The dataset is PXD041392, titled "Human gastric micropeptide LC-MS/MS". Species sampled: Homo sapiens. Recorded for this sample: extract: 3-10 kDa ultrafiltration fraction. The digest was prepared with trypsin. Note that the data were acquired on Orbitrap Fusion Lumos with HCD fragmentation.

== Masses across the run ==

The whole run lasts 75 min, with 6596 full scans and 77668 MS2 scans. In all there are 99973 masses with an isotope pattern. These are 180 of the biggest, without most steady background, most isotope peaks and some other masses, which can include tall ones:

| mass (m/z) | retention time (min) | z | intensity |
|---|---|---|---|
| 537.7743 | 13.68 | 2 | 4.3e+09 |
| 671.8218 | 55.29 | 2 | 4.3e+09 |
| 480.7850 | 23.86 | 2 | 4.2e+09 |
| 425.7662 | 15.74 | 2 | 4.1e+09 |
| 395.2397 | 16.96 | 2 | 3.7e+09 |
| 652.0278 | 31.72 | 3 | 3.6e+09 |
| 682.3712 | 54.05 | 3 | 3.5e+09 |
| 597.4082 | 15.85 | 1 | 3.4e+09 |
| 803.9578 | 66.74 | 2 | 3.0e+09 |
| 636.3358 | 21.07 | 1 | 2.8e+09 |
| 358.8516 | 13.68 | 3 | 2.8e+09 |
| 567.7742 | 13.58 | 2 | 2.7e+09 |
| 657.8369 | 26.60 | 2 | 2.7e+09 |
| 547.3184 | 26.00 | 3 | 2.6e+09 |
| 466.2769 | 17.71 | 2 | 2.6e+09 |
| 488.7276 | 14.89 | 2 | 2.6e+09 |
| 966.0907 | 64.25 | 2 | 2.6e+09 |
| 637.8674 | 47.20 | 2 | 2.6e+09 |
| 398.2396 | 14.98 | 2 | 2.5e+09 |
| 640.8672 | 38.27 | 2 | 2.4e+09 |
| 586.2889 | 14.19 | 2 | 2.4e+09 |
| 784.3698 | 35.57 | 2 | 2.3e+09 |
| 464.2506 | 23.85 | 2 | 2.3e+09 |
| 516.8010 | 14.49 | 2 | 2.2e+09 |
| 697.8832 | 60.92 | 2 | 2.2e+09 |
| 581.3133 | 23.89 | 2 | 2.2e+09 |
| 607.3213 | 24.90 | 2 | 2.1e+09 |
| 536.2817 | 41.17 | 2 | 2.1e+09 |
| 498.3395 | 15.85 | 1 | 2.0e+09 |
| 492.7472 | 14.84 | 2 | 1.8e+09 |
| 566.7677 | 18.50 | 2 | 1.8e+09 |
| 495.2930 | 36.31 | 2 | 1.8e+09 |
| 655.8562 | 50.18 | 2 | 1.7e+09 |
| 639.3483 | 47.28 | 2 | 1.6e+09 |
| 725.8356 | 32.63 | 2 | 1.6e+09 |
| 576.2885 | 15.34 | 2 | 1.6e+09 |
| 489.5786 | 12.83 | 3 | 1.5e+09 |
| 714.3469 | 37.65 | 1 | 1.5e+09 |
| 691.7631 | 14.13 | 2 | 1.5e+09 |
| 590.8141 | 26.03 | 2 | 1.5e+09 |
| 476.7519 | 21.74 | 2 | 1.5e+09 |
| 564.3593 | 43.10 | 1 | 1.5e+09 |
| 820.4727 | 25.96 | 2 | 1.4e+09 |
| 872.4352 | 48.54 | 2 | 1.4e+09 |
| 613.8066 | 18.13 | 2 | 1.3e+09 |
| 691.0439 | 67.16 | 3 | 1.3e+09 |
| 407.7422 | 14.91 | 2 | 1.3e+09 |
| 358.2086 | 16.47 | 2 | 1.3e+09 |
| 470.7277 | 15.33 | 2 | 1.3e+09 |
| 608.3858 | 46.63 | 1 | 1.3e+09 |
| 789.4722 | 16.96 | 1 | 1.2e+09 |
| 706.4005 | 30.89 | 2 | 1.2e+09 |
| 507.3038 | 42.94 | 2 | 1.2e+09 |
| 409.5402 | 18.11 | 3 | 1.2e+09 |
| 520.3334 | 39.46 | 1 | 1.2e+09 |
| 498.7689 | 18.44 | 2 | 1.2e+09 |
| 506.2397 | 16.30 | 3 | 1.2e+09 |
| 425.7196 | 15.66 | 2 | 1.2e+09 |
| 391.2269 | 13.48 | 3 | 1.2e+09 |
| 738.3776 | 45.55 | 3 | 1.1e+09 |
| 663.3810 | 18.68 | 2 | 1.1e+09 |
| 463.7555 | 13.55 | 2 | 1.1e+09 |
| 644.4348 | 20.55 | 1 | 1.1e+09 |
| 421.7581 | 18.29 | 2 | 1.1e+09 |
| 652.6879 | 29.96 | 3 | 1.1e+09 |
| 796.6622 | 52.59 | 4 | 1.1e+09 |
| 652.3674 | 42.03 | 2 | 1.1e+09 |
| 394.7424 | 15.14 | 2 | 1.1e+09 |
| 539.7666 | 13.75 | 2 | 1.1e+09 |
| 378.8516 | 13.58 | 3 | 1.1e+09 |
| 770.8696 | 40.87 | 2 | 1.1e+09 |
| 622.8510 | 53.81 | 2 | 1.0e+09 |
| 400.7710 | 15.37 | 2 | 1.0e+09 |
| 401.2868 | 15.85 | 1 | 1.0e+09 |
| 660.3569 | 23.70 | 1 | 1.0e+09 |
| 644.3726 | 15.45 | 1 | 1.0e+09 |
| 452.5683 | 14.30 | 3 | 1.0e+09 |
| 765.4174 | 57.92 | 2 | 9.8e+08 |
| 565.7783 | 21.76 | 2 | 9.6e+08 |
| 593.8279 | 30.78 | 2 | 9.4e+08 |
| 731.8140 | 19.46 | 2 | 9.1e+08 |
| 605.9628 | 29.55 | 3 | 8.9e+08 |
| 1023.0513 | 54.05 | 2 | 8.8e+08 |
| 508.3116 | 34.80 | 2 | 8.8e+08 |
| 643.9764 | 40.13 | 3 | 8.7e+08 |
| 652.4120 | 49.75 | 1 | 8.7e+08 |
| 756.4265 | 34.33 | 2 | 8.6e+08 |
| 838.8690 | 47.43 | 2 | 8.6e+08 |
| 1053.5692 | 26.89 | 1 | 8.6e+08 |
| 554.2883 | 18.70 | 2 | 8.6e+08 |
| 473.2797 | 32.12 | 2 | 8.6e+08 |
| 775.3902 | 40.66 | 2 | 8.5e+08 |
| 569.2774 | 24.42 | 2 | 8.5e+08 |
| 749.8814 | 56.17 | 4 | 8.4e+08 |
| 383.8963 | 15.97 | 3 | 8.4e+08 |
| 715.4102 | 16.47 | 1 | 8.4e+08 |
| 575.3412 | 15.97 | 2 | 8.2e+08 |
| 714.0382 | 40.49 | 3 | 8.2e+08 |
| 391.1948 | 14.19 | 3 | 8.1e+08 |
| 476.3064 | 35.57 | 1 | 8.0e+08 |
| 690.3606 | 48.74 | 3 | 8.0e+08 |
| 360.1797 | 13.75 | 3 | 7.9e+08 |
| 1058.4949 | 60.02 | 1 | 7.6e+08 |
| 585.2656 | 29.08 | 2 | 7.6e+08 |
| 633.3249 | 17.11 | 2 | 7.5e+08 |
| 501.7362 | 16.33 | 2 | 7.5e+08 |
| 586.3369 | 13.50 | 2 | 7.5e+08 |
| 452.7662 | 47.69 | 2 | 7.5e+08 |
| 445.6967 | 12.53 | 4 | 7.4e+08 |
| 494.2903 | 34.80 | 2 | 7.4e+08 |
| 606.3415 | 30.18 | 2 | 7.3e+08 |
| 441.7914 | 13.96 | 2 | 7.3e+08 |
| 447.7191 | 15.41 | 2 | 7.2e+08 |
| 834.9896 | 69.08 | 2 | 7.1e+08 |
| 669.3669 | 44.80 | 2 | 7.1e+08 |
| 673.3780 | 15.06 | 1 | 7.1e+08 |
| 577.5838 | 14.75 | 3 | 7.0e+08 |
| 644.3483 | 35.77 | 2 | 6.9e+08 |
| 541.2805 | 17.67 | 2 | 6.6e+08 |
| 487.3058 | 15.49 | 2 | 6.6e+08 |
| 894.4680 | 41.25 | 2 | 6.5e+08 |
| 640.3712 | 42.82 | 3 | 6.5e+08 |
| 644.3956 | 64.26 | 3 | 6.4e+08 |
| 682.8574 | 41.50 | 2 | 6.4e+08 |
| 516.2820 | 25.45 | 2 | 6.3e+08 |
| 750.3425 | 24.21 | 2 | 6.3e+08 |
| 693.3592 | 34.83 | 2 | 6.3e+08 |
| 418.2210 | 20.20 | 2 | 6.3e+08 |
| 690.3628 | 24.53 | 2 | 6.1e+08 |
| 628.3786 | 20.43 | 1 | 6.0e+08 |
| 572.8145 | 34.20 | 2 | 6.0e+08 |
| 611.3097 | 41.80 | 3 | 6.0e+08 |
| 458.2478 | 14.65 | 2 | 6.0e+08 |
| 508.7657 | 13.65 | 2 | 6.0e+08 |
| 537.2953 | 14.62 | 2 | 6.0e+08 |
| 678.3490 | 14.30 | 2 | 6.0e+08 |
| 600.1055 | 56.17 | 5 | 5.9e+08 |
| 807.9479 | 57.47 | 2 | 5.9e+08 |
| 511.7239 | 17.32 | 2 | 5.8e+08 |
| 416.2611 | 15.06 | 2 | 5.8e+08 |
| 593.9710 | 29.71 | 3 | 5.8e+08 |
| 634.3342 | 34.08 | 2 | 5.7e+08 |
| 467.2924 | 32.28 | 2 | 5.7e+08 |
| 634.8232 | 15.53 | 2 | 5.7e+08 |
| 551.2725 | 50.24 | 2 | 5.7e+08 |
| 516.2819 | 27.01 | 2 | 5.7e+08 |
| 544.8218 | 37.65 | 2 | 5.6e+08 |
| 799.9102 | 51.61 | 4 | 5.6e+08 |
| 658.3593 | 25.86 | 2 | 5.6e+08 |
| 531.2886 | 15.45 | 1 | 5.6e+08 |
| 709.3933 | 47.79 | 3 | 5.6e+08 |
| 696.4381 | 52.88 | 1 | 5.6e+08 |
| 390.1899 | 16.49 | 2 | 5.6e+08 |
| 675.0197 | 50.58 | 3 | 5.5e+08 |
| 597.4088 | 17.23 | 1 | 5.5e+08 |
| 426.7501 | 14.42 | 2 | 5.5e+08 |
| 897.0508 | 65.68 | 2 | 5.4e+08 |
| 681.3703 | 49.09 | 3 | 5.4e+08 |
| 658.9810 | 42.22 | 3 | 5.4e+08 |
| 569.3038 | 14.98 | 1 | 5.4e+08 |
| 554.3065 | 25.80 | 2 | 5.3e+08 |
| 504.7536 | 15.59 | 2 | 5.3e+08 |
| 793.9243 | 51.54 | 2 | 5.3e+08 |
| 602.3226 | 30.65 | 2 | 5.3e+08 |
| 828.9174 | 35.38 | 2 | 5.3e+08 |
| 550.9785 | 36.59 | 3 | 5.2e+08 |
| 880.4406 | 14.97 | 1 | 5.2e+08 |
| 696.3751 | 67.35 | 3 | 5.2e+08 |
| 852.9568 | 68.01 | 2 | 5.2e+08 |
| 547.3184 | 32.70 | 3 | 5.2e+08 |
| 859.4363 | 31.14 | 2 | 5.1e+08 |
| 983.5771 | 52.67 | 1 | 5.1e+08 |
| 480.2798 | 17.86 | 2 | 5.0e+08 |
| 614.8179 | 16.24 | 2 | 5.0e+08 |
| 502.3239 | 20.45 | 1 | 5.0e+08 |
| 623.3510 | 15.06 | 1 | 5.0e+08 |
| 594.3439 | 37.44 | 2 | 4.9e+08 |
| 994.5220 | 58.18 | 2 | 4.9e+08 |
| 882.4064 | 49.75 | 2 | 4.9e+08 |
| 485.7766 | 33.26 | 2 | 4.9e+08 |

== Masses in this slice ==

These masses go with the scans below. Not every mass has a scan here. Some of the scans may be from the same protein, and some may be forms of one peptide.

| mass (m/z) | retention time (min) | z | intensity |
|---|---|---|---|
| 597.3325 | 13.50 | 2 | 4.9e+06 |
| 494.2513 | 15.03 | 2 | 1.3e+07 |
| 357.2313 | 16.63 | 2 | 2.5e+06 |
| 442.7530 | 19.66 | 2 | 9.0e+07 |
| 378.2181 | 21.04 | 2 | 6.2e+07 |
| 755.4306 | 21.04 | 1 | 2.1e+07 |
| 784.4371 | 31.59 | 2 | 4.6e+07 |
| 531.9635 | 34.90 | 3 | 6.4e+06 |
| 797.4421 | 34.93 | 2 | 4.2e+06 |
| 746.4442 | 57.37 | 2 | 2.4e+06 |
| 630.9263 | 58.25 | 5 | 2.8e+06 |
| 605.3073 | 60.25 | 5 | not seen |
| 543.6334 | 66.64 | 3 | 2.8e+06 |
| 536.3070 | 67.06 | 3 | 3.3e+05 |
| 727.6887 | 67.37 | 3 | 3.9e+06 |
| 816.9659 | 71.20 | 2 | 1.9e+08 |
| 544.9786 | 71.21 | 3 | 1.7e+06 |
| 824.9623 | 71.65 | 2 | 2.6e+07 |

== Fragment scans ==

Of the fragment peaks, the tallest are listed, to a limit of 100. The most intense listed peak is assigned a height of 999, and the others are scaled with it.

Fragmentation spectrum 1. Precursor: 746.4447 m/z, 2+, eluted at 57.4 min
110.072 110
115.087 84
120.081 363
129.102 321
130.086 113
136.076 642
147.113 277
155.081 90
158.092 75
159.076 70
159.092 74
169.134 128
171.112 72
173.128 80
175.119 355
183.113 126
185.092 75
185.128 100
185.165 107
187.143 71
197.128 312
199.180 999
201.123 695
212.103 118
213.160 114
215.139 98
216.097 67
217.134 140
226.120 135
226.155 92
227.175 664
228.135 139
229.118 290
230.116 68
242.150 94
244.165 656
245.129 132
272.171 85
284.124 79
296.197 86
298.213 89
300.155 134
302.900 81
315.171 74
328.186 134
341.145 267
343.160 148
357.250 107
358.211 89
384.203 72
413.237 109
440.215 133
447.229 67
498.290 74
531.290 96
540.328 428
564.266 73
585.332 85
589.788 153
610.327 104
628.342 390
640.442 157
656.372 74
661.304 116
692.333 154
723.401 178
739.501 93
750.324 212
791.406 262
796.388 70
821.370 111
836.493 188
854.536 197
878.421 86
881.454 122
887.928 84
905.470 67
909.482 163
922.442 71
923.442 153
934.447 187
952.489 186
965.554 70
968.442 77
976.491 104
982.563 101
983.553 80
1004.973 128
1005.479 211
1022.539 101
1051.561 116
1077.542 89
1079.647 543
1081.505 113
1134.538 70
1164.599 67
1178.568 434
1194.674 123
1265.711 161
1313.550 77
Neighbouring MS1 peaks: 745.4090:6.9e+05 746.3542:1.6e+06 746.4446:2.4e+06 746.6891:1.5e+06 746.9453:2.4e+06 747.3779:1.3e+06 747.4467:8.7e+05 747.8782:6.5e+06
Candidate: LLADPQDVGLLLPK
Reliability: 0.99
Alternative assignments: none in contention
Peak annotations: 199.180 (a2); 227.175 (b2); 244.165 (y2); 1079.647 (y10); 540.328 (y10 2+); 129.102 (y1-H2O); 147.113 (y1); 341.145 (int(DPQ)); 854.536 (y8); 1265.711 (y12); 640.442 (y6); 343.160 (int(QDV)); 300.155 (int(LAD)); 440.215 (int(PQDV)); 1194.674 (y11); 130.086 (y1-NH3); 413.237 (b4); 357.250 (y3); 226.155 (y2-H2O); 298.213 (b3); 284.124 (int(ADP))

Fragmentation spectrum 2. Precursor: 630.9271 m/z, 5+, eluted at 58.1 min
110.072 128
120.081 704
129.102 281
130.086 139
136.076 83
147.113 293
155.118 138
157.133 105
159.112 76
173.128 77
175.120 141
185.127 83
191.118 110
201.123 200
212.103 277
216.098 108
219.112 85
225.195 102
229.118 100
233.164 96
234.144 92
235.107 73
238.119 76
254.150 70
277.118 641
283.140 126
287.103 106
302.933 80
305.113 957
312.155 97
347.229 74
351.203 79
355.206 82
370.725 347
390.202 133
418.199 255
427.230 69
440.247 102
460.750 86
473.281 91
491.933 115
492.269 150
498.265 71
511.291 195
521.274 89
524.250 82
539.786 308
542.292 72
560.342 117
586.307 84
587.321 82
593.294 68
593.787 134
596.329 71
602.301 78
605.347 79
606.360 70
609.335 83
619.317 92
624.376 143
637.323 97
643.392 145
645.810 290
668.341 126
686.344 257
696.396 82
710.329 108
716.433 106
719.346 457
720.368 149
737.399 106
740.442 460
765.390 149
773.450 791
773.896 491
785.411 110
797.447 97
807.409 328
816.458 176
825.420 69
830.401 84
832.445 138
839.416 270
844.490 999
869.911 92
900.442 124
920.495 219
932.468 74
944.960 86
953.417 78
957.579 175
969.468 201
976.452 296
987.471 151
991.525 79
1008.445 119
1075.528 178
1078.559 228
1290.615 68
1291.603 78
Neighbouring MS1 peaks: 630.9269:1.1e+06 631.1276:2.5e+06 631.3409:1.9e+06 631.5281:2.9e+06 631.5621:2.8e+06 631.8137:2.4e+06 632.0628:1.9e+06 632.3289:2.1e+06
Candidate: (+26)-KVADALTNAVAHVDDMPNALSALSDLHAHK
Reliability: 0.85
Alternative assignments: another sequence or form (0.15)
Peak annotations: 773.896 (b15 2+); 807.409 (y7); 539.786 (y10 2+); 147.113 (y1); 129.102 (y1-H2O); 839.416 (b16 2+); 1078.559 (y10); 920.495 (y8); 511.291 (b5); 492.269 (y4); 720.368 (y6); 765.390 (b15-NH3 2+); 624.376 (b6); 130.086 (y1-NH3); 155.118 (b1); 110.072 (immonium H); 283.140 (int(PNA)); 491.933 (y14 3+); 737.399 (y14 2+); 440.247 (b4); 460.750 (y8 2+); 944.960 (b18 2+); 830.401 (b16-H2O 2+); 609.335 (b12 2+); 355.206 (y3); 587.321 (y11-H2O 2+); 605.347 (y5); 991.525 (y9); 596.329 (y11 2+); 606.360 (b6-H2O)

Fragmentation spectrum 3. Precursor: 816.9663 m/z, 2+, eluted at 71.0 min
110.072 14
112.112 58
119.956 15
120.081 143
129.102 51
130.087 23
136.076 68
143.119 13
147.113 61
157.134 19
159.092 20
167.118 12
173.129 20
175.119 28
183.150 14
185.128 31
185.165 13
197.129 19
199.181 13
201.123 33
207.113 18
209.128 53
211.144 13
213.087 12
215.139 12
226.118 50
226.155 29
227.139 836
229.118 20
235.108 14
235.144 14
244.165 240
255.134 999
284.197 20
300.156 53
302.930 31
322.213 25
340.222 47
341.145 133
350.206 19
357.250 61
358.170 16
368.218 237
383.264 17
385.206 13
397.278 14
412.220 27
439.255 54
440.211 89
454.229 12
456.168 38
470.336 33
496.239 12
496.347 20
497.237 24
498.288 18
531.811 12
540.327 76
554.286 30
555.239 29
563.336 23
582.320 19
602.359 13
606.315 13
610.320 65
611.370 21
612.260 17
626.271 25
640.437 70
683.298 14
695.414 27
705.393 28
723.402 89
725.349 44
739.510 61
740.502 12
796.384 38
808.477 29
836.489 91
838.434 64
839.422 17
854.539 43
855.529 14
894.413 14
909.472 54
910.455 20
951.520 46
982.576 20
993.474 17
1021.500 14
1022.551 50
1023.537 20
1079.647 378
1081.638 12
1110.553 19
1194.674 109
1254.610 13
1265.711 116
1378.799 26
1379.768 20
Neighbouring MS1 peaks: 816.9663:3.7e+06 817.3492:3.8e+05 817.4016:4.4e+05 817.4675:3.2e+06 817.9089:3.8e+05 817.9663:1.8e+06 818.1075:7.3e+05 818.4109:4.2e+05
Compared with scan 1, this peptide measures about 141.04 Da heavier. Shared peaks include that scan's y2, y3, y6, y8, y10, y10 2+, y11 and y12. Shifted by that mass: that scan's b2 to 368.218 (b3 here), b3 to 439.255 (b4 here), b4 to 554.286 (b5 here).
Candidate: (+26)-DLLADPQDVGLLLPK
Reliability: 0.85
Alternative assignments: another sequence or form (0.15)
Peak annotations: 255.134 (b2); 227.139 (a2); 1079.647 (y10); 244.165 (y2); 368.218 (b3); 341.145 (int(DPQ)); 1265.711 (y12); 1194.674 (y11); 440.211 (int(PQDV)); 540.327 (y10 2+); 640.437 (y6); 610.320 (int(PQDVGL)); 147.113 (y1); 357.250 (y3); 739.510 (y7); 439.255 (b4); 300.156 (int(LAD)); 129.102 (y1-H2O); 226.118 (int(PQ)); 340.222 (a3); 854.539 (y8); 470.336 (y4); 185.128 (int(LA)); 554.286 (b5); 226.155 (y2-H2O); 1378.799 (y13); 497.237 (int(PQDVG)); 130.087 (y1-NH3); 284.197 (int(GLL)); 157.134 (int(LA-CO)); 350.206 (b3-H2O); 383.264 (int(VGLL)); 183.150 (int(LP-CO)); 397.278 (int(GLLL)); 894.413 (b8); 211.144 (int(LP)); 385.206 (int(DVGL)); 213.087 (int(DP)); 531.811 (y10-NH3 2+)

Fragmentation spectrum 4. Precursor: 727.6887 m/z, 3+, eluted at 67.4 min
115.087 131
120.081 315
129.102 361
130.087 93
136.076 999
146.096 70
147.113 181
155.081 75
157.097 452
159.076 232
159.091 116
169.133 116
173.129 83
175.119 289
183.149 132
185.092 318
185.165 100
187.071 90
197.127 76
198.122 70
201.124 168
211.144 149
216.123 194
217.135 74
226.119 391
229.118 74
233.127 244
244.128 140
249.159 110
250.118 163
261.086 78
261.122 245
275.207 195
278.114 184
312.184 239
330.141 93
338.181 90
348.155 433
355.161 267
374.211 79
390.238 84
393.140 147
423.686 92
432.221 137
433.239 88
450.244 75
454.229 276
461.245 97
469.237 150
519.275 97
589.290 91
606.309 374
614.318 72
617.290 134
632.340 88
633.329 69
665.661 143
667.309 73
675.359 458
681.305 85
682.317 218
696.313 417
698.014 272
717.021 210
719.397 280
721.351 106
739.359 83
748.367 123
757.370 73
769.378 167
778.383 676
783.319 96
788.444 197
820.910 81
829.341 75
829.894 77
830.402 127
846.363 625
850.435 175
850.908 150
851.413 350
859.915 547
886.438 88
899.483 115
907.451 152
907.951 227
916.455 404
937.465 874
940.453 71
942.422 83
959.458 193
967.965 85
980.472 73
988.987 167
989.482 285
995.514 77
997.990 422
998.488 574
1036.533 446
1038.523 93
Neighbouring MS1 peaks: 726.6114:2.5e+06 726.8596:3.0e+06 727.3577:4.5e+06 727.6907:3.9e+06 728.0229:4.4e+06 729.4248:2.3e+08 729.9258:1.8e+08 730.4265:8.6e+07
Candidate: DAPQEVYNDIVSMISEDKK
Reliability: 0.99
Alternative assignments: none in contention
Peak annotations: 136.076 (immonium Y); 937.465 (y8); 998.488 (y17 2+ isotope); 1036.533 (y9); 997.990 (y17 2+); 606.309 (y5); 129.102 (y1-H2O); 989.482 (y17-NH3 2+); 719.397 (y6); 454.229 (int(PQEV)); 355.161 (int(PQE)); 159.076 (a2); 275.207 (y2); 147.113 (y1); 850.435 (y7); 988.987 (y17-H2O 2+); 469.237 (y8 2+); 393.140 (int(YND)); 665.661 (y17 3+); 617.290 (int(PQEVY)); 519.275 (y4); 130.087 (y1-NH3); 187.071 (b2); 390.238 (y3); 820.910 (y14 2+); 940.453 (y16-H2O 2+)

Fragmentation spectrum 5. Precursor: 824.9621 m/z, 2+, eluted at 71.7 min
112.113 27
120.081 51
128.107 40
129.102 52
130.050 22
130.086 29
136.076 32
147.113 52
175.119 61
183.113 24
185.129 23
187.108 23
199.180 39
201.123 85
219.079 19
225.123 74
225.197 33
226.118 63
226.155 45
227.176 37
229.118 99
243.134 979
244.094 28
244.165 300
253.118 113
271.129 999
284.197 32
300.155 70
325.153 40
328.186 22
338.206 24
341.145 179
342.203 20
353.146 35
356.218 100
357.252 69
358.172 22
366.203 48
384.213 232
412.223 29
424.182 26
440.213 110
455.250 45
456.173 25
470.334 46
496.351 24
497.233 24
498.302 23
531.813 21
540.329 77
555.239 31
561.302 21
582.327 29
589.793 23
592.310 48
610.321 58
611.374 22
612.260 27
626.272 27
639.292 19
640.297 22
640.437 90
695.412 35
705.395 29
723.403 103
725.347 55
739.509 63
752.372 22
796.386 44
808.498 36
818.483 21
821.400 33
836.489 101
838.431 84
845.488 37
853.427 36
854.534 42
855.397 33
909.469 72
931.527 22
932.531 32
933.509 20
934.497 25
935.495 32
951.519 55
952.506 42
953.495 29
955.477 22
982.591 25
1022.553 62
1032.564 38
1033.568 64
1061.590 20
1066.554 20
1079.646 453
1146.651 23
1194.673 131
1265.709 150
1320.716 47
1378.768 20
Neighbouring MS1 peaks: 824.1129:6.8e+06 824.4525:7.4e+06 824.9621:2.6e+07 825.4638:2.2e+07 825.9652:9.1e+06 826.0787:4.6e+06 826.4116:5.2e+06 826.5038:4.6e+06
Compared with scan 3, the neutral mass is about 15.99 Da heavier. Recurring here: scan 3's y4, y6, y7, y8, y10, y10 2+, y11 and y12. Moved by the same mass: that scan's b2 to 271.129, b3 to 384.213, b4 to 455.250.
Candidate: (ac)-DLLADPQDVGLLLPK
Reliability: 0.75
Alternative assignments: another sequence or form (0.25)
Peak annotations: 271.129 (b2); 243.134 (a2); 1079.646 (y10); 244.165 (y2); 384.213 (b3); 341.145 (int(DPQ)); 1265.709 (y12); 1194.673 (y11); 253.118 (b2-H2O); 440.213 (int(PQDV)); 356.218 (a3); 640.437 (y6); 540.329 (y10 2+); 300.155 (int(LAD)); 357.252 (y3); 226.118 (int(PQ)); 739.509 (y7); 610.321 (int(PQDVGL)); 129.102 (y1-H2O); 147.113 (y1); 366.203 (b3-H2O); 470.334 (y4); 226.155 (y2-H2O); 455.250 (b4); 854.534 (y8); 199.180 (int(LL-CO)); 227.176 (int(LL)); 284.197 (int(GLL)); 130.086 (y1-NH3); 244.094 (int(QD)); 982.591 (y9); 456.173 (int(DPQD)); 497.233 (int(PQDVG)); 185.129 (int(LA)); 130.050 (a1); 531.813 (y10-NH3 2+)

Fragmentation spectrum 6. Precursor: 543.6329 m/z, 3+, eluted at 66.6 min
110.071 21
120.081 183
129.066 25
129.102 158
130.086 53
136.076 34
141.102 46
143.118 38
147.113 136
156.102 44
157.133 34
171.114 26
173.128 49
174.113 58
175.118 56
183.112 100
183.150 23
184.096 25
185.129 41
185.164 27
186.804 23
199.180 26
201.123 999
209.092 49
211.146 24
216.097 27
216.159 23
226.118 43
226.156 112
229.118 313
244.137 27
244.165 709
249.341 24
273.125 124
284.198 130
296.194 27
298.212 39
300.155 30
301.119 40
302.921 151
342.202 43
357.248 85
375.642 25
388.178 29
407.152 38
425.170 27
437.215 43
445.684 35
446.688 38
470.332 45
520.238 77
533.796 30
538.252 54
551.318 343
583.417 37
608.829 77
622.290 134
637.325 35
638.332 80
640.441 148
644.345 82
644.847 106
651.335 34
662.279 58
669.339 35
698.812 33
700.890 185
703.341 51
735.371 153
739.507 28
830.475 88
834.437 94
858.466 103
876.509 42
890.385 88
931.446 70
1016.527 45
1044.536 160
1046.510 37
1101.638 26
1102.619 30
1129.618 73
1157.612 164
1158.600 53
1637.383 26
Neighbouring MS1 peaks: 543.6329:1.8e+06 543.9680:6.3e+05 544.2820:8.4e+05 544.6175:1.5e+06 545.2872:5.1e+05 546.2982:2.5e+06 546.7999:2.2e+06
Compared with scan 3, the neutral mass is about 4.04 Da lighter. Shared peaks include scan 3's y1, y2, y3, y4, y6 and y7. Shifted by that mass: scan 3's b8 to 890.385.
Candidate: DLLADPQDVGLLLPK plus a sodium ion in place of a proton (+21.982 Da), site not determined
Reliability: 0.90
Alternative assignments: none in contention
Peak annotations: 201.123 (a2); 244.165 (y2); 551.318 (y10 2+); 229.118 (b2); 700.890 (y13 2+); 129.102 (y1-H2O); 735.371 (b7-H2O); 640.441 (y6); 147.113 (y1); 284.198 (int(GLL)); 226.156 (y2-H2O); 644.847 (y12 2+ isotope); 890.385 (b8); 357.248 (y3); 644.345 (y12 2+); 608.829 (y11 2+); 130.086 (y1-NH3); 470.332 (y4); 226.118 (int(PQ)); 342.202 (b3); 876.509 (y8); 185.129 (int(LA)); 298.212 (int(LLA)); 143.118 (int(GL-CO)); 583.417 (y5); 157.133 (int(LA-CO)); 300.155 (int(LAD)); 739.507 (y7); 171.114 (int(GL)); 1101.638 (y10); 211.146 (int(LP)); 183.150 (int(LP-CO))

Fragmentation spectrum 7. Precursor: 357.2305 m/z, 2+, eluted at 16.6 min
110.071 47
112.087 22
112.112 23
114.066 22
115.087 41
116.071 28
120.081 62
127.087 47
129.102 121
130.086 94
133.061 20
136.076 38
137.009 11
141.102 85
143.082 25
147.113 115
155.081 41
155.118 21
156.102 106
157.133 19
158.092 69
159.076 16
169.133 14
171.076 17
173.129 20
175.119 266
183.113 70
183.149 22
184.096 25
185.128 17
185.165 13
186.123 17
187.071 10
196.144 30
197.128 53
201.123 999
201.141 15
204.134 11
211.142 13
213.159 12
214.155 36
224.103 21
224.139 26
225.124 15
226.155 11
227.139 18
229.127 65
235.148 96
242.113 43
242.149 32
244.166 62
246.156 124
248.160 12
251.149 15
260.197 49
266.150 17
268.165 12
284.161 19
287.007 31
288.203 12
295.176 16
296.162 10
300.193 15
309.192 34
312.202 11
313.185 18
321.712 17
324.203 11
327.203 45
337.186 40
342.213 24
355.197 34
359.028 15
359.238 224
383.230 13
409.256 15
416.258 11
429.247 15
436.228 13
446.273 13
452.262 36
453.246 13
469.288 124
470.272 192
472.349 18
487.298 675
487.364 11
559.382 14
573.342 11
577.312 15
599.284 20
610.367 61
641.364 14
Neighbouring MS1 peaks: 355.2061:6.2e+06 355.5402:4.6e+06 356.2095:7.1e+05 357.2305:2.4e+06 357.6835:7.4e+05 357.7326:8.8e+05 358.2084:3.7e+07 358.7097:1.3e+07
Candidate: (+26)-AGSIVLK
Reliability: 0.20
Alternative assignments: PGSLVLK (0.15); another sequence or form (0.65)
The evidence is split between these peptides.
Peak annotations under the best match: 129.102 (y1-H2O); 147.113 (y1); 130.086 (y1-NH3); 260.197 (y2); 127.087 (a2); 327.203 (a4); 242.113 (b3); 155.081 (b2); 337.186 (b4-H2O); 355.197 (b4); 224.103 (b3-H2O); 472.349 (y4); 300.193 (y6-NH3 2+); 559.382 (y5)

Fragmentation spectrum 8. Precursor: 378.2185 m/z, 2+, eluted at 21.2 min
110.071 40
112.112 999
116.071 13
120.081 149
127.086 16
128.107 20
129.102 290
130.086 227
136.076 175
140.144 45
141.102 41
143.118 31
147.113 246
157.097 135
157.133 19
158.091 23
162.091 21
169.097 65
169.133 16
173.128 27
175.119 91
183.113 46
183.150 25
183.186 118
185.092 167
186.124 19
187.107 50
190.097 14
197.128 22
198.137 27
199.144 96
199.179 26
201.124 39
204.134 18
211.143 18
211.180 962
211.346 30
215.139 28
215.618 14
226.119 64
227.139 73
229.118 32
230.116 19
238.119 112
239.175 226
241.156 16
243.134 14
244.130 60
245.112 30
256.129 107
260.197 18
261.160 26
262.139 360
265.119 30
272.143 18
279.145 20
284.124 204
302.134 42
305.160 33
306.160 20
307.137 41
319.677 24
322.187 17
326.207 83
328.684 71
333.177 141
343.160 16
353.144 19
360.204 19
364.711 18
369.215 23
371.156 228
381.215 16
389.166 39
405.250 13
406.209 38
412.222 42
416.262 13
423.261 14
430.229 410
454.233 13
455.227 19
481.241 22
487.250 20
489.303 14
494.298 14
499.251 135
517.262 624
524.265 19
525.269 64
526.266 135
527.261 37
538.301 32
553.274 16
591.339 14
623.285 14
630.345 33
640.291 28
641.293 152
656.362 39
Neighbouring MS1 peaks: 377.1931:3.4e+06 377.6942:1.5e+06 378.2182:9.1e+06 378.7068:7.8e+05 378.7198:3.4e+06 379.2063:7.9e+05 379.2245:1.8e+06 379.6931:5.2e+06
Candidate: (+26)-VLSPADK
Reliability: 0.85
Alternative assignments: another sequence or form (0.15)
Peak annotations: 211.180 (a2); 517.262 (y5); 430.229 (y4); 262.139 (y2); 129.102 (y1-H2O); 147.113 (y1); 371.156 (int(SPAD)); 130.086 (y1-NH3); 239.175 (b2); 284.124 (int(PAD)); 185.092 (int(SP)); 333.177 (y3); 157.097 (int(SP-CO)); 499.251 (y5-H2O); 238.119 (int(SPA-H2O)); 256.129 (int(SPA)); 326.207 (b3); 169.097 (int(PA)); 244.130 (y2-H2O); 183.113 (int(LS-H2O)); 412.222 (y4-H2O); 141.102 (int(PA-CO)); 201.124 (int(LS)); 630.345 (y6); 245.112 (y2-NH3); 173.128 (int(LS-CO)); 369.215 (precursor-H2O 2+); 215.618 (y4 2+); 494.298 (b5); 423.261 (b4); 405.250 (b4-H2O)

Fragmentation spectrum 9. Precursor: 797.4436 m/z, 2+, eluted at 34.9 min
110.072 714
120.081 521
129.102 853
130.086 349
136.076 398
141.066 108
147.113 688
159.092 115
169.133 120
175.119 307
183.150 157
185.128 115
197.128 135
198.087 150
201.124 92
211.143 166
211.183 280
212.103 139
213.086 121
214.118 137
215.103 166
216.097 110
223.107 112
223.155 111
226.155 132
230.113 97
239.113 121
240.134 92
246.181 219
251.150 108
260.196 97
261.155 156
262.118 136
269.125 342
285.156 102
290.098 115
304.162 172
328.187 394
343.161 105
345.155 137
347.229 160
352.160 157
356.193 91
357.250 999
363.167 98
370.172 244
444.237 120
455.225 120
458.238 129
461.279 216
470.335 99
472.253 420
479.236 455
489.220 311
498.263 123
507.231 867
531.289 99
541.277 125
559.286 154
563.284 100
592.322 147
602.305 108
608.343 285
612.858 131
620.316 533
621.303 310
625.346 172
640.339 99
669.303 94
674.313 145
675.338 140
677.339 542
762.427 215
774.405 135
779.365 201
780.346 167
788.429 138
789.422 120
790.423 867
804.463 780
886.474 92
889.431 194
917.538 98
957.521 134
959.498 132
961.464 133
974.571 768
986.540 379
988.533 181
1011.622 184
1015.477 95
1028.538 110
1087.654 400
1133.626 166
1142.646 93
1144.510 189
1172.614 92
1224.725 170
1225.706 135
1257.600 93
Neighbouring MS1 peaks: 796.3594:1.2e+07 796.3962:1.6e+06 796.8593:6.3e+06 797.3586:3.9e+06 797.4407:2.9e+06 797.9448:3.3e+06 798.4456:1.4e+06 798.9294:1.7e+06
Candidate: (+26)-GGQTHLGLPVFNTVK
Reliability: 0.85
Alternative assignments: another sequence or form (0.15)
Peak annotations: 507.231 (b5); 790.423 (b8); 129.102 (y1-H2O); 804.463 (y7); 974.571 (y9); 110.072 (immonium H); 147.113 (y1); 677.339 (b7); 620.316 (b6); 120.081 (immonium F); 479.236 (a5); 1087.654 (y10); 986.540 (b10); 130.086 (y1-NH3); 269.125 (b3); 489.220 (b5-H2O); 608.343 (y5); 370.172 (b4); 246.181 (y2); 461.279 (y4); 762.427 (a8); 1224.725 (y11); 211.143 (int(LP)); 1133.626 (b11); 347.229 (y3); 183.150 (int(LP-CO)); 352.160 (b4-H2O); 559.286 (int(PVFNT)); 198.087 (int(NT-H2O)); 592.322 (a6); 212.103 (int(QT-H2O)); 788.429 (precursor-H2O 2+); 345.155 (int(FNT-H2O)); 262.118 (int(FN)); 197.128 (int(PV)); 612.858 (y11 2+); 458.238 (int(PVFN)); 239.113 (int(TH)); 444.237 (b9 2+); 169.133 (int(PV-CO)); 223.155 (int(HL-CO)); 216.097 (int(NT)); 141.066 (b2); 602.305 (b6-H2O); 251.150 (int(HL)); 363.167 (int(FNT)); 917.538 (y8); 230.113 (int(QT)); 201.124 (int(TV))

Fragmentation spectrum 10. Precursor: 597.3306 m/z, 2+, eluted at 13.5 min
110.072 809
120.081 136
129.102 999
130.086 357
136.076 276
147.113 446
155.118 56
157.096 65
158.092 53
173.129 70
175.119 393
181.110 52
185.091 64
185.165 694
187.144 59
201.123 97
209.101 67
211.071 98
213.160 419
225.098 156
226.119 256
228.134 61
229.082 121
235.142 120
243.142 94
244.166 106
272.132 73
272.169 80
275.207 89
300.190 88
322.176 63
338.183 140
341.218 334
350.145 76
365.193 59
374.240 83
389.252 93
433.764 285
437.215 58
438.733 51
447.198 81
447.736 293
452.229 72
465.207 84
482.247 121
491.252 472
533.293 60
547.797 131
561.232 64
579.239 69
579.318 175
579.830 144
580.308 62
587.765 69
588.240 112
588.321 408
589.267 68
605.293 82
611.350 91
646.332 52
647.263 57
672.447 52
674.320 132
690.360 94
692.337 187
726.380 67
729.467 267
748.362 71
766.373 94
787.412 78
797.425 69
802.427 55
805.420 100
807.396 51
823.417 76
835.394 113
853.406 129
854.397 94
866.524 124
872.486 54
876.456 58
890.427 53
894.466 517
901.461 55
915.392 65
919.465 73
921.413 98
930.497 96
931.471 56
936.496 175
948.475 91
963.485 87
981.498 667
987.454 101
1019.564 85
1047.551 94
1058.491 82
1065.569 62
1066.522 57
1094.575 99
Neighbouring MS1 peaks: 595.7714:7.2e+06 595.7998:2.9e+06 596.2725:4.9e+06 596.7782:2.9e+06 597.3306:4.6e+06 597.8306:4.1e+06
Candidate: VLSPADKTNVK with a sodium ion in place of a proton (+21.982 Da); the site is not settled
Reliability: 0.90
Alternative assignments: none in contention
Peak annotations: 129.102 (y1-H2O); 185.165 (a2); 981.498 (y9); 894.466 (y8); 491.252 (y9 2+); 147.113 (y1); 213.160 (b2); 588.321 (precursor-H2O 2+); 130.086 (y1-NH3); 447.736 (y8 2+); 547.797 (y10 2+); 482.247 (y9-H2O 2+); 1094.575 (y10); 1047.551 (b10); 948.475 (b9); 300.190 (b3); 963.485 (y9-H2O); 605.293 (b6); 797.425 (y7); 726.380 (y6); 876.456 (y8-H2O); 438.733 (y8-H2O 2+)

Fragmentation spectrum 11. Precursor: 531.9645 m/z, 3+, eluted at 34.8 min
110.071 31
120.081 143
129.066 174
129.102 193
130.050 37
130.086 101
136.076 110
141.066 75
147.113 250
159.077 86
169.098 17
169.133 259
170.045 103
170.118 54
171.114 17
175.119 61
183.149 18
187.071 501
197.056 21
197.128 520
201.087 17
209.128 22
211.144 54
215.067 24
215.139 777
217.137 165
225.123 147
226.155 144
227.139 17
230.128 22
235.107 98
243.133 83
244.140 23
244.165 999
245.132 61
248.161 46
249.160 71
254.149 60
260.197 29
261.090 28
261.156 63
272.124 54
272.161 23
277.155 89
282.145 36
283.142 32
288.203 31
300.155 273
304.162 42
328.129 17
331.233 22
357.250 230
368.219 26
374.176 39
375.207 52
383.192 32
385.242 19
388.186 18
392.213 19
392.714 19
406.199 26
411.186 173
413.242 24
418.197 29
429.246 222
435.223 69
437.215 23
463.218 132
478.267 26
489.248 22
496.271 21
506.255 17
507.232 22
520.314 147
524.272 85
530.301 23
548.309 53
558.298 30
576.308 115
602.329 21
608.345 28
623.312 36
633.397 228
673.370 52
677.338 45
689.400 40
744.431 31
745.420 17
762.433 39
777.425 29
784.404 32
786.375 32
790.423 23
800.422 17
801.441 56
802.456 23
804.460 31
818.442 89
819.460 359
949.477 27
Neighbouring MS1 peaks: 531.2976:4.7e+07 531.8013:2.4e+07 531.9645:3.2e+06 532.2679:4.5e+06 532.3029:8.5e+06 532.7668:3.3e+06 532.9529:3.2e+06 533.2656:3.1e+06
Candidate: (+26)-GGQTHLGLPVFNTVK
Reliability: 0.35
Alternative assignments: another sequence or form (0.65)
Peak annotations: 147.113 (y1); 129.102 (y1-H2O); 120.081 (immonium F); 130.086 (y1-NH3); 141.066 (b2); 677.338 (b7); 689.400 (y6-H2O); 110.071 (immonium H); 804.460 (y7); 558.298 (b11-H2O 2+); 608.345 (y5); 790.423 (b8); 507.232 (b5)

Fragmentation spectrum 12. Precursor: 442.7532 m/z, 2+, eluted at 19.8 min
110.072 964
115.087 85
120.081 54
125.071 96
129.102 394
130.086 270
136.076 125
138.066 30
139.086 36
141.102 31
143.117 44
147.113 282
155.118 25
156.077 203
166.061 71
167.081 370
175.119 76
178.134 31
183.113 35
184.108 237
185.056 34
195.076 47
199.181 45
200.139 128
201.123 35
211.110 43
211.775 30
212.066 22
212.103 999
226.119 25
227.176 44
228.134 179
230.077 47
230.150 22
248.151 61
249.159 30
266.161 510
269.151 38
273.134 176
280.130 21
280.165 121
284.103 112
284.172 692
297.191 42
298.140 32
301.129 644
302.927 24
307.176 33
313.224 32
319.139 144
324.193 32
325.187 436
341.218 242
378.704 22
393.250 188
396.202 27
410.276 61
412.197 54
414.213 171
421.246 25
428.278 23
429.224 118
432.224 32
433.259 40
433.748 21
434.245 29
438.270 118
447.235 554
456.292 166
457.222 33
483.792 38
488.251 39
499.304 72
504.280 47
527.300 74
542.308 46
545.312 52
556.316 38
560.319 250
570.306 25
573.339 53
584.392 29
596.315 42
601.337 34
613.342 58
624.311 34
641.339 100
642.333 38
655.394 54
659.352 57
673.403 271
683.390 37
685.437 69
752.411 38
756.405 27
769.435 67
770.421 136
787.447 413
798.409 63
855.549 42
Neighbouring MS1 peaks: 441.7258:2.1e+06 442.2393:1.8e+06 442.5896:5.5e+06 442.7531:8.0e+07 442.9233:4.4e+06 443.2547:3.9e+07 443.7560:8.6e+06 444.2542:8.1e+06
Candidate: PNLIYHK
Reliability: 0.99
Alternative assignments: none in contention
Peak annotations: 212.103 (b2); 110.072 (immonium H); 284.172 (y2); 301.129 (int(YH)); 447.235 (y3); 266.161 (y2-H2O); 325.187 (b3); 787.447 (y6); 129.102 (y1-H2O); 147.113 (y1); 673.403 (y5); 130.086 (y1-NH3); 560.319 (y4); 341.218 (int(NLI)); 184.108 (a2); 228.134 (int(NL)); 273.134 (int(YH-CO)); 414.213 (int(IYH)); 770.421 (y6-NH3); 200.139 (int(NL-CO)); 136.076 (immonium Y); 429.224 (y3-H2O); 438.270 (b4); 527.300 (int(LIYH)); 410.276 (a4); 573.339 (a5); 195.076 (b2-NH3); 504.280 (int(NLIY)); 542.308 (y4-H2O); 199.181 (int(LI-CO)); 227.176 (int(LI)); 297.191 (a3); 601.337 (b5); 307.176 (b3-H2O); 421.246 (b4-NH3); 433.748 (precursor-H2O 2+)

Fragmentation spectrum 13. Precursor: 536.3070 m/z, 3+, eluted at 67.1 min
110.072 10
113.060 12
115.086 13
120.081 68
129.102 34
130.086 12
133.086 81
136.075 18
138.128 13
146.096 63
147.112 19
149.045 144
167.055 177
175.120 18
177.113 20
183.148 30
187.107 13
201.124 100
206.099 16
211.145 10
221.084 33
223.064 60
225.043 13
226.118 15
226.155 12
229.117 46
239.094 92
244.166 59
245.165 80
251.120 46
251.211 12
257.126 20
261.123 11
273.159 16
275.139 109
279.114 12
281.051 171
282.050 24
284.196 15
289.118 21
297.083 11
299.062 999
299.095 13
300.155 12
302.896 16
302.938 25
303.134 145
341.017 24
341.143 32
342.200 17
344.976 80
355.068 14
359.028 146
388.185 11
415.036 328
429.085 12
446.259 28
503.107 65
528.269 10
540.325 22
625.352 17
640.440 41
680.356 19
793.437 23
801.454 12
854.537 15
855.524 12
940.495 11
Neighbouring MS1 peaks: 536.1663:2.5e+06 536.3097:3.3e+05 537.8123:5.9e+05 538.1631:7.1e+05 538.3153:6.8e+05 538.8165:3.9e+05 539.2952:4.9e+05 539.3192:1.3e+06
Compared with scan 6, this peptide measures about 21.98 Da lighter. Shared peaks include that scan's b2, b3, y1, y2 and y6. Shifted by that mass, divided by the ion's charge: scan 6's y8 to 854.537, y10 2+ to 540.325.
Candidate: DLLADPQDVGLLLPK
Reliability: 0.90
Alternative assignments: none in contention
Peak annotations: 201.124 (a2); 244.166 (y2); 229.117 (b2); 640.440 (y6); 129.102 (y1-H2O); 540.325 (y10 2+); 147.112 (y1); 342.200 (b3); 854.537 (y8); 130.086 (y1-NH3); 226.155 (y2-H2O); 528.269 (b5)

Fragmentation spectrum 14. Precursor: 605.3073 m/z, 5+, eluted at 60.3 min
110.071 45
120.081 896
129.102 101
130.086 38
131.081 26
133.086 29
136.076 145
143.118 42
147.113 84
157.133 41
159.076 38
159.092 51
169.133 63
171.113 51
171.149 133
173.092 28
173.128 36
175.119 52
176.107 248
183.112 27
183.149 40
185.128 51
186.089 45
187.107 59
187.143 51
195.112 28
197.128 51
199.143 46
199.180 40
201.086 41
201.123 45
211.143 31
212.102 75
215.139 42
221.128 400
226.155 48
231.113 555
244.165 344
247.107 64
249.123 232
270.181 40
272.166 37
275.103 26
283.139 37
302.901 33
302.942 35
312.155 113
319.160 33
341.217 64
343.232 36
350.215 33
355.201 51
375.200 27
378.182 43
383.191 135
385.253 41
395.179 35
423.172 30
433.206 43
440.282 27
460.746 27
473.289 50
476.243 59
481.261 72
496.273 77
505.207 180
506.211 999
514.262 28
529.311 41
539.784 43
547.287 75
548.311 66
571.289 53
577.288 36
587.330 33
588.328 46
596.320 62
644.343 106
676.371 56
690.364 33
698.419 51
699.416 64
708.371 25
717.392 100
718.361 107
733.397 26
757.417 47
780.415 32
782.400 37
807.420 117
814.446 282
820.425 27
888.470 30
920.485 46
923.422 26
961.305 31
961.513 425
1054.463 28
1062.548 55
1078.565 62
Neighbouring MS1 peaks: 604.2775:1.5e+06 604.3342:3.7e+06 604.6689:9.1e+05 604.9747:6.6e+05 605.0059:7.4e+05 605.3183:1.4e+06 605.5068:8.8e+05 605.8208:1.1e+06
Candidate: (+26)-VADALTNAVAHVDDMPNALSALSDLHAHK
Reliability: 0.35
Alternative assignments: another sequence or form (0.65)
Peak annotations: 383.191 (b4); 807.420 (y7); 312.155 (b3); 129.102 (y1-H2O); 147.113 (y1); 496.273 (b5); 169.133 (a2); 1078.565 (y10); 596.320 (y11 2+); 197.128 (b2); 920.485 (y8); 588.328 (y5-NH3); 110.071 (immonium H); 539.784 (y10 2+); 130.086 (y1-NH3); 782.400 (b8); 587.330 (y11-H2O 2+); 460.746 (y8 2+)

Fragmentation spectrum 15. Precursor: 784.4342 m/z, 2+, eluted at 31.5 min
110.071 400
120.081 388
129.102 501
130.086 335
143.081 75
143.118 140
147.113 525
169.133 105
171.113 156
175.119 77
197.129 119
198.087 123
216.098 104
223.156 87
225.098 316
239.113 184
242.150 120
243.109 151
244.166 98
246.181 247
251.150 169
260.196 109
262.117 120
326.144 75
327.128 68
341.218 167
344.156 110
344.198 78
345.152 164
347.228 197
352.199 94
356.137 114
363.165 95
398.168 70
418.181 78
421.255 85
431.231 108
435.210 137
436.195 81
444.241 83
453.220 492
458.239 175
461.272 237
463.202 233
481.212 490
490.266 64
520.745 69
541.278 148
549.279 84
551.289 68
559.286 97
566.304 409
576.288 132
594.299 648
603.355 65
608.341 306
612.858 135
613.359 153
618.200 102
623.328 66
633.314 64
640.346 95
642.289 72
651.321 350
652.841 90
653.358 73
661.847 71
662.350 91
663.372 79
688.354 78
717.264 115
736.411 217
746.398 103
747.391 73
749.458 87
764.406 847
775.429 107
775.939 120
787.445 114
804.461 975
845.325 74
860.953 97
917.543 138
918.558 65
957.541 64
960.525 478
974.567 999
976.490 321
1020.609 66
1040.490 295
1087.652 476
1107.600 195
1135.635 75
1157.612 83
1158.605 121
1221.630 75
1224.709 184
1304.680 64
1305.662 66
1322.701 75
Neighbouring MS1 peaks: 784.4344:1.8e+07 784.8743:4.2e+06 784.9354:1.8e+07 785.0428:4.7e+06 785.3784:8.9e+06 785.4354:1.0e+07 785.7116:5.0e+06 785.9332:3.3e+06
Compared with scan 9, the neutral mass is about 26.02 Da lighter. Recurring here: scan 9's y4, y5, y7, y8, y9, y10, y11 and y11 2+. Moved by the same mass: scan 9's b3 to 243.109, b4 to 344.156, b5 to 481.212, b6 to 594.299, b7 to 651.321.
Candidate: GGQTHLGLPVFNTVK
Reliability: 0.99
Alternative assignments: none in contention
Peak annotations: 974.567 (y9); 804.461 (y7); 764.406 (b8); 594.299 (b6); 147.113 (y1); 129.102 (y1-H2O); 453.220 (a5); 481.212 (b5); 960.525 (b10); 1087.652 (y10); 566.304 (a6); 110.071 (immonium H); 120.081 (immonium F); 651.321 (b7); 130.086 (y1-NH3); 225.098 (b3-H2O); 608.341 (y5); 246.181 (y2); 461.272 (y4); 463.202 (b5-H2O); 736.411 (a8); 347.228 (y3); 1107.600 (b11); 239.113 (int(TH)); 1224.709 (y11); 458.239 (int(PVFN)); 251.150 (int(HL)); 171.113 (int(LG)); 613.359 (y11 2+ isotope); 243.109 (b3); 143.118 (int(LG-CO)); 917.543 (y8); 612.858 (y11 2+); 576.288 (b6-H2O); 198.087 (int(NT-H2O)); 262.117 (int(FN)); 197.129 (int(PV)); 344.156 (b4); 431.231 (b9 2+); 775.429 (precursor-H2O 2+); 169.133 (int(PV-CO)); 216.098 (int(NT)); 746.398 (b8-H2O); 559.286 (int(PVFNT)); 363.165 (int(FNT)); 352.199 (int(THL)); 662.350 (b13 2+ isotope); 652.841 (b13-H2O 2+); 223.156 (int(HL-CO)); 421.255 (int(HLGL)); 444.241 (y4-NH3); 344.198 (int(PVF)); 326.144 (b4-H2O); 1221.630 (b12); 661.847 (b13 2+); 327.128 (b4-NH3); 623.328 (a7); 1305.662 (b13-NH3); 1304.680 (b13-H2O); 957.541 (y9-NH3); 633.314 (b7-H2O)

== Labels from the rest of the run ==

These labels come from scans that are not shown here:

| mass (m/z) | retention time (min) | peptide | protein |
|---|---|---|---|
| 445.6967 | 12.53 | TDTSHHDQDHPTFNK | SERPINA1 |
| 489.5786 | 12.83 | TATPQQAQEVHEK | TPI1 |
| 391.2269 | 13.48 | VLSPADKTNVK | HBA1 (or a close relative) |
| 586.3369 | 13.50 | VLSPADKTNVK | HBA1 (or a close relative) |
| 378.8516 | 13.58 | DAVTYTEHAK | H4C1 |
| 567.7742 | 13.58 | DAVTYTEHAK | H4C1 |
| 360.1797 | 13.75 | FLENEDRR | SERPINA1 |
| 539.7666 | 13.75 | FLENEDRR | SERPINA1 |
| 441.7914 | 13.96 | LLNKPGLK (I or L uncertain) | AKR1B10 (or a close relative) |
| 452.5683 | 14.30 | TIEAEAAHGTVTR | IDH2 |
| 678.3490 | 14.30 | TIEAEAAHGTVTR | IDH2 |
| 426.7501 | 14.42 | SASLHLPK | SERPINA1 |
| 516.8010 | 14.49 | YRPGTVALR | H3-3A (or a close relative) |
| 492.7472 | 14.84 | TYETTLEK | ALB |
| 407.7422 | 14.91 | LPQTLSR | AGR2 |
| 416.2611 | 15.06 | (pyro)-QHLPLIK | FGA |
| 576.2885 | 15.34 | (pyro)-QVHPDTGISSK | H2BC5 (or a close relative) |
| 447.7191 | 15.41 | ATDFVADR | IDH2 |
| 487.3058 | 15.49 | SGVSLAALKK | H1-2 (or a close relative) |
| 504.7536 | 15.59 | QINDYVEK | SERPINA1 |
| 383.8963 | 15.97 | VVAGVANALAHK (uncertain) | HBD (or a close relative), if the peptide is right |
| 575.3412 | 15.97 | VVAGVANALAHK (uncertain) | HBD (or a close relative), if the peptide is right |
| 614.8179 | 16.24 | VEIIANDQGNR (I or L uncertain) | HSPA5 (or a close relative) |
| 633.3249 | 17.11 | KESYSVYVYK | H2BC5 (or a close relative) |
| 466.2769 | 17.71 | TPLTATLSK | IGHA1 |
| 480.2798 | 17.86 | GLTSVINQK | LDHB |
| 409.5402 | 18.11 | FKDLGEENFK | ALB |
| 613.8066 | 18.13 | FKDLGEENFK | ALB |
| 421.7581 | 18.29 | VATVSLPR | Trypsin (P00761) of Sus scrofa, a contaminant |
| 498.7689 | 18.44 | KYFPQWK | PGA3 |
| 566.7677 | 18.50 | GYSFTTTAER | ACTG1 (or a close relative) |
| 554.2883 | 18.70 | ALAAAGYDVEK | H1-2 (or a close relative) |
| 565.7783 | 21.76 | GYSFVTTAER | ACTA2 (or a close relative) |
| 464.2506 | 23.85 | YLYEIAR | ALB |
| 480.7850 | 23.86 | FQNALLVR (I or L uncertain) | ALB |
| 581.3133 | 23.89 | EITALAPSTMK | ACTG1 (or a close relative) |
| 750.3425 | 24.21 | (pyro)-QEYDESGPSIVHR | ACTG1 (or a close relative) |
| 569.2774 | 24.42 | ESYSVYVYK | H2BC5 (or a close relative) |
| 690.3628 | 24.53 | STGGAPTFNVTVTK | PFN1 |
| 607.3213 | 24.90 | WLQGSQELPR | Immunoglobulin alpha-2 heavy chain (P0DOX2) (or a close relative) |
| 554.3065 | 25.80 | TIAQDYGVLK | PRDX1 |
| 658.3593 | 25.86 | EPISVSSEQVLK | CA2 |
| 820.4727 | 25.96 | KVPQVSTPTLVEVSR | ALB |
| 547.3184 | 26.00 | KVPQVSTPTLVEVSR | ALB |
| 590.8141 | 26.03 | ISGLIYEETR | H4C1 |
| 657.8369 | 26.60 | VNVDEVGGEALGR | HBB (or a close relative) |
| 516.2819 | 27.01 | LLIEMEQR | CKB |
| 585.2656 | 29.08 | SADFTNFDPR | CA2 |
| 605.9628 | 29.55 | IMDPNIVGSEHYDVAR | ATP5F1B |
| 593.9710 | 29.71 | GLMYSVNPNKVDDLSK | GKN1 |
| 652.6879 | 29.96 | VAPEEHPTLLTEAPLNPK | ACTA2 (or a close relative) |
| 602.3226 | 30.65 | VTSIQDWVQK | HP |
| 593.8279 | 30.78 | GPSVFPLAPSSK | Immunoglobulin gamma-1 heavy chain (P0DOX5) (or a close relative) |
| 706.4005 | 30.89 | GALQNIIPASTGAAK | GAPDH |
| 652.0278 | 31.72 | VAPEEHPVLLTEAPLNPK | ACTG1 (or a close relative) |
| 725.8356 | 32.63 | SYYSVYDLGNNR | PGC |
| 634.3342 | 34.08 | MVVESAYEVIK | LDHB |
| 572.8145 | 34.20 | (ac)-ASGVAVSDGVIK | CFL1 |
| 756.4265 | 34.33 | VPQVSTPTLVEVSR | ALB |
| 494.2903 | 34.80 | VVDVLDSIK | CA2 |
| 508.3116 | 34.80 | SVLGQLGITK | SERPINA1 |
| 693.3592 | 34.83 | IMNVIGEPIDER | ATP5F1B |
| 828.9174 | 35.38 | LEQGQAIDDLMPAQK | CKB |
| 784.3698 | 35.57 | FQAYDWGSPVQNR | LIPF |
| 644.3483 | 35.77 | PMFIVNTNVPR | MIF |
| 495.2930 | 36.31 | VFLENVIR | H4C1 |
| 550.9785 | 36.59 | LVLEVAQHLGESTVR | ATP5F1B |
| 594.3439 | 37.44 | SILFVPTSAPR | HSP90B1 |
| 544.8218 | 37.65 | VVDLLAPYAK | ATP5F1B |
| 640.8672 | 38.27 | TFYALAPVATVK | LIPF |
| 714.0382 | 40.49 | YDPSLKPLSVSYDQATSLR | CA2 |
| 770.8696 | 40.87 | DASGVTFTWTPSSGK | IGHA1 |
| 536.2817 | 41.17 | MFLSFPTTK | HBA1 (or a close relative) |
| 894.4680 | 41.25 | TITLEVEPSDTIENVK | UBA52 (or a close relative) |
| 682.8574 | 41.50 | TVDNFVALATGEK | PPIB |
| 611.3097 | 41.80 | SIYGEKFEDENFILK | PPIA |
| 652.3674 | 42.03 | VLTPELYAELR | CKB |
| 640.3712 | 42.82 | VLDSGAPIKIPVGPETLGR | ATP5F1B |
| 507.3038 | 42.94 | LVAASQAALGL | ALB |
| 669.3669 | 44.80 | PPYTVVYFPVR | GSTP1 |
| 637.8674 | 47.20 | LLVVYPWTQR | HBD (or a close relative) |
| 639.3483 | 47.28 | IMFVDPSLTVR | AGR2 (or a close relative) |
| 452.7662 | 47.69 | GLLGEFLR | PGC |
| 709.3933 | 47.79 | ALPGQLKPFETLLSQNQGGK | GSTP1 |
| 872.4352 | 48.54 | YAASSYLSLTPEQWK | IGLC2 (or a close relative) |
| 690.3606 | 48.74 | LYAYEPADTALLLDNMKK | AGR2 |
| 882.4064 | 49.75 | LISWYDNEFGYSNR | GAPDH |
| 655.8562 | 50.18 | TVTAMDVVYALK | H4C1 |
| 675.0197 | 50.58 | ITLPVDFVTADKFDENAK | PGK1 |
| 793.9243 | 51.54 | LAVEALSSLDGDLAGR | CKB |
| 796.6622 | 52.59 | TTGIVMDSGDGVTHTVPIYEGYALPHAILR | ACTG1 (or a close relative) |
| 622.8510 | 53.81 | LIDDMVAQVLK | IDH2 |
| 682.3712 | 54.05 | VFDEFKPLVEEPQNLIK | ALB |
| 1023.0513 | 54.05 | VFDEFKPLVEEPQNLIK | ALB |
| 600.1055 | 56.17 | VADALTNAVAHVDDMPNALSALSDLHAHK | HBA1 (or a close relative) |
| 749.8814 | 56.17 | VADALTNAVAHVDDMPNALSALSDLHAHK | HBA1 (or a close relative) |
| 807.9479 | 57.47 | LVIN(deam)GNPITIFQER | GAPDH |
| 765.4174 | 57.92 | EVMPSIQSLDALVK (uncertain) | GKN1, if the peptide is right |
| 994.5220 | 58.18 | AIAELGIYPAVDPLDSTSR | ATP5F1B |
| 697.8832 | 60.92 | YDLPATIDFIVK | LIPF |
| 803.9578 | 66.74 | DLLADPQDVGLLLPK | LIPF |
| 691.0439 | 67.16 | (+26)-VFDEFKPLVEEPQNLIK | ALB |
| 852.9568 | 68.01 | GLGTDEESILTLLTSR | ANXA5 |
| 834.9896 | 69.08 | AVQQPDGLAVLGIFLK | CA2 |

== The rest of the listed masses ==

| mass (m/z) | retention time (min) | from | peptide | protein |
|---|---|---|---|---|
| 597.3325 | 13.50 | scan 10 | VLSPADKTNVK plus a sodium ion in place of a proton (+21.982 Da), site not determined | HBA1 (or a close relative) |
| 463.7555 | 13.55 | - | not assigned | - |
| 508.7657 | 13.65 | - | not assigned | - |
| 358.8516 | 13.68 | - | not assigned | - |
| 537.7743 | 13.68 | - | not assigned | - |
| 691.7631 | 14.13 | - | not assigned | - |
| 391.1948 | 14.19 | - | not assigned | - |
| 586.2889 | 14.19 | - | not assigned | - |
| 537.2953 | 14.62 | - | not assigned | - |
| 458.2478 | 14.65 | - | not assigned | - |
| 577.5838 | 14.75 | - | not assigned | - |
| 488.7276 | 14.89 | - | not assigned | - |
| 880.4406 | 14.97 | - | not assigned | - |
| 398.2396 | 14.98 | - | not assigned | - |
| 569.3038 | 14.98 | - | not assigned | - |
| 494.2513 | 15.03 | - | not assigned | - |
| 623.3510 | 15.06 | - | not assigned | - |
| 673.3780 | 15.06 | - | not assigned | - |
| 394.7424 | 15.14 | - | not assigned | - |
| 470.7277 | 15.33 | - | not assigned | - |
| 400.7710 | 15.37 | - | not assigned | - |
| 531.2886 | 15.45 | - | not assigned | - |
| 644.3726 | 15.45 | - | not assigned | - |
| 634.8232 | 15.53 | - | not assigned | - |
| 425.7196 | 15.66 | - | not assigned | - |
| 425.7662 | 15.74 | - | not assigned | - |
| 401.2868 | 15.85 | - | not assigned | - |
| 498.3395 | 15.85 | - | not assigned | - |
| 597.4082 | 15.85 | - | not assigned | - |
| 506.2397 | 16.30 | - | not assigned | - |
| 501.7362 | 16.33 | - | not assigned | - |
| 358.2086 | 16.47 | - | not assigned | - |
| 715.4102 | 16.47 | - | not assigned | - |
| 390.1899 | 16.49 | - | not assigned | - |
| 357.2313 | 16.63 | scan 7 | (+26)-AGSIVLK (only a guess) | ARPC5, if the peptide is right |
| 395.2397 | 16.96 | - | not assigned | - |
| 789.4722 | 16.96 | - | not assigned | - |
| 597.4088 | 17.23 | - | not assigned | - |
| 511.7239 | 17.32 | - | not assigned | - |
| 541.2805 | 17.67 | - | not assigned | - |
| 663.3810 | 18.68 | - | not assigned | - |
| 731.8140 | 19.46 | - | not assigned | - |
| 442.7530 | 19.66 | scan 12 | PNLIYHK | LIPF |
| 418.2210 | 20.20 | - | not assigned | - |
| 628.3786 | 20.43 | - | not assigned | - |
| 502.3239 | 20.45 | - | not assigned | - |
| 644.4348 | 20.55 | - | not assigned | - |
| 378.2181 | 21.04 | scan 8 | (+26)-VLSPADK | HBA1 (or a close relative) |
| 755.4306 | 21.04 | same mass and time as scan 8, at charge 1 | (+26)-VLSPADK | HBA1 (or a close relative) |
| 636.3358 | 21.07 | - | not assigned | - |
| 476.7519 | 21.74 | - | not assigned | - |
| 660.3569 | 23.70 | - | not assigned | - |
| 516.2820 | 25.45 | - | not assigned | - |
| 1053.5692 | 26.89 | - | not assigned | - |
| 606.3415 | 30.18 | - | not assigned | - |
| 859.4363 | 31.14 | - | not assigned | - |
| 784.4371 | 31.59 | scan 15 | GGQTHLGLPVFNTVK | SUCLG1 |
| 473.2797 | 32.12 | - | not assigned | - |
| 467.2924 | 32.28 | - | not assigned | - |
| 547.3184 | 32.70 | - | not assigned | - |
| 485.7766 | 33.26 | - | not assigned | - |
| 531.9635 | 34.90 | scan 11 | (+26)-GGQTHLGLPVFNTVK (only a guess) | SUCLG1, if the peptide is right |
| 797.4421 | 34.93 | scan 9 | (+26)-GGQTHLGLPVFNTVK | SUCLG1 |
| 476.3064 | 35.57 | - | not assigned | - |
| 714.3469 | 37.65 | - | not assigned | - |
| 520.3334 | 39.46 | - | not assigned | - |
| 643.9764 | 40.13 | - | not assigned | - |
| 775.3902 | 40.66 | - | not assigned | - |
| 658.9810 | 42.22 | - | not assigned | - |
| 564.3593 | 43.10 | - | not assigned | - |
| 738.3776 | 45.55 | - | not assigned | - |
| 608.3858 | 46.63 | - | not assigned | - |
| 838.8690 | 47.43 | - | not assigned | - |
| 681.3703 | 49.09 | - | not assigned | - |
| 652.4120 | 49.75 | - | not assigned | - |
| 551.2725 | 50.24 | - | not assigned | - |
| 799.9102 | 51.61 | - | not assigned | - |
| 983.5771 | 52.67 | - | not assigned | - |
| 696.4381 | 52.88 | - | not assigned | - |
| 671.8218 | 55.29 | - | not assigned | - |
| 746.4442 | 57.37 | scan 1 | LLADPQDVGLLLPK | LIPF |
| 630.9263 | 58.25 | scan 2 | (+26)-KVADALTNAVAHVDDMPNALSALSDLHAHK | HBA1 (or a close relative) |
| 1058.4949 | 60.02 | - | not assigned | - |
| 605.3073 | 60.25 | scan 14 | (+26)-VADALTNAVAHVDDMPNALSALSDLHAHK (only a guess) | HBA1 (or a close relative), if the peptide is right |
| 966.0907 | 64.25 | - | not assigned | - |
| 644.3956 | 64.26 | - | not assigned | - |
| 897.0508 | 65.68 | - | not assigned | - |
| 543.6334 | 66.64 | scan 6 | DLLADPQDVGLLLPK + a sodium ion in place of a proton (+21.982 Da) (site open) | LIPF |
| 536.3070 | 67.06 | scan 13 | DLLADPQDVGLLLPK | LIPF |
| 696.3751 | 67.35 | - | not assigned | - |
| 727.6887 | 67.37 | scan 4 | DAPQEVYNDIVSMISEDKK | LIPF |
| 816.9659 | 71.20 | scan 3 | (+26)-DLLADPQDVGLLLPK | LIPF |
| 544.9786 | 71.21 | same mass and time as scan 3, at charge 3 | (+26)-DLLADPQDVGLLLPK | LIPF |
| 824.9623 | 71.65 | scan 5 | (ac)-DLLADPQDVGLLLPK (uncertain) | LIPF, if the peptide is right |

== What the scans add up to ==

- Scans 1, 3, 4, 6, 12 and 13: 4 peptides of Gastric triacylglycerol lipase (LIPF, P07098). These scans cover residues 343-357, 359-365 and 380-398 of its 398 residues. Scan 5 may belong here too.
- Scans 2, 8 and 10: 3 peptides of Hemoglobin subunit alpha (HBA1, P69905). These scans cover residues 2-12 and 62-91 of its 142 residues. Scan 14 may belong here too.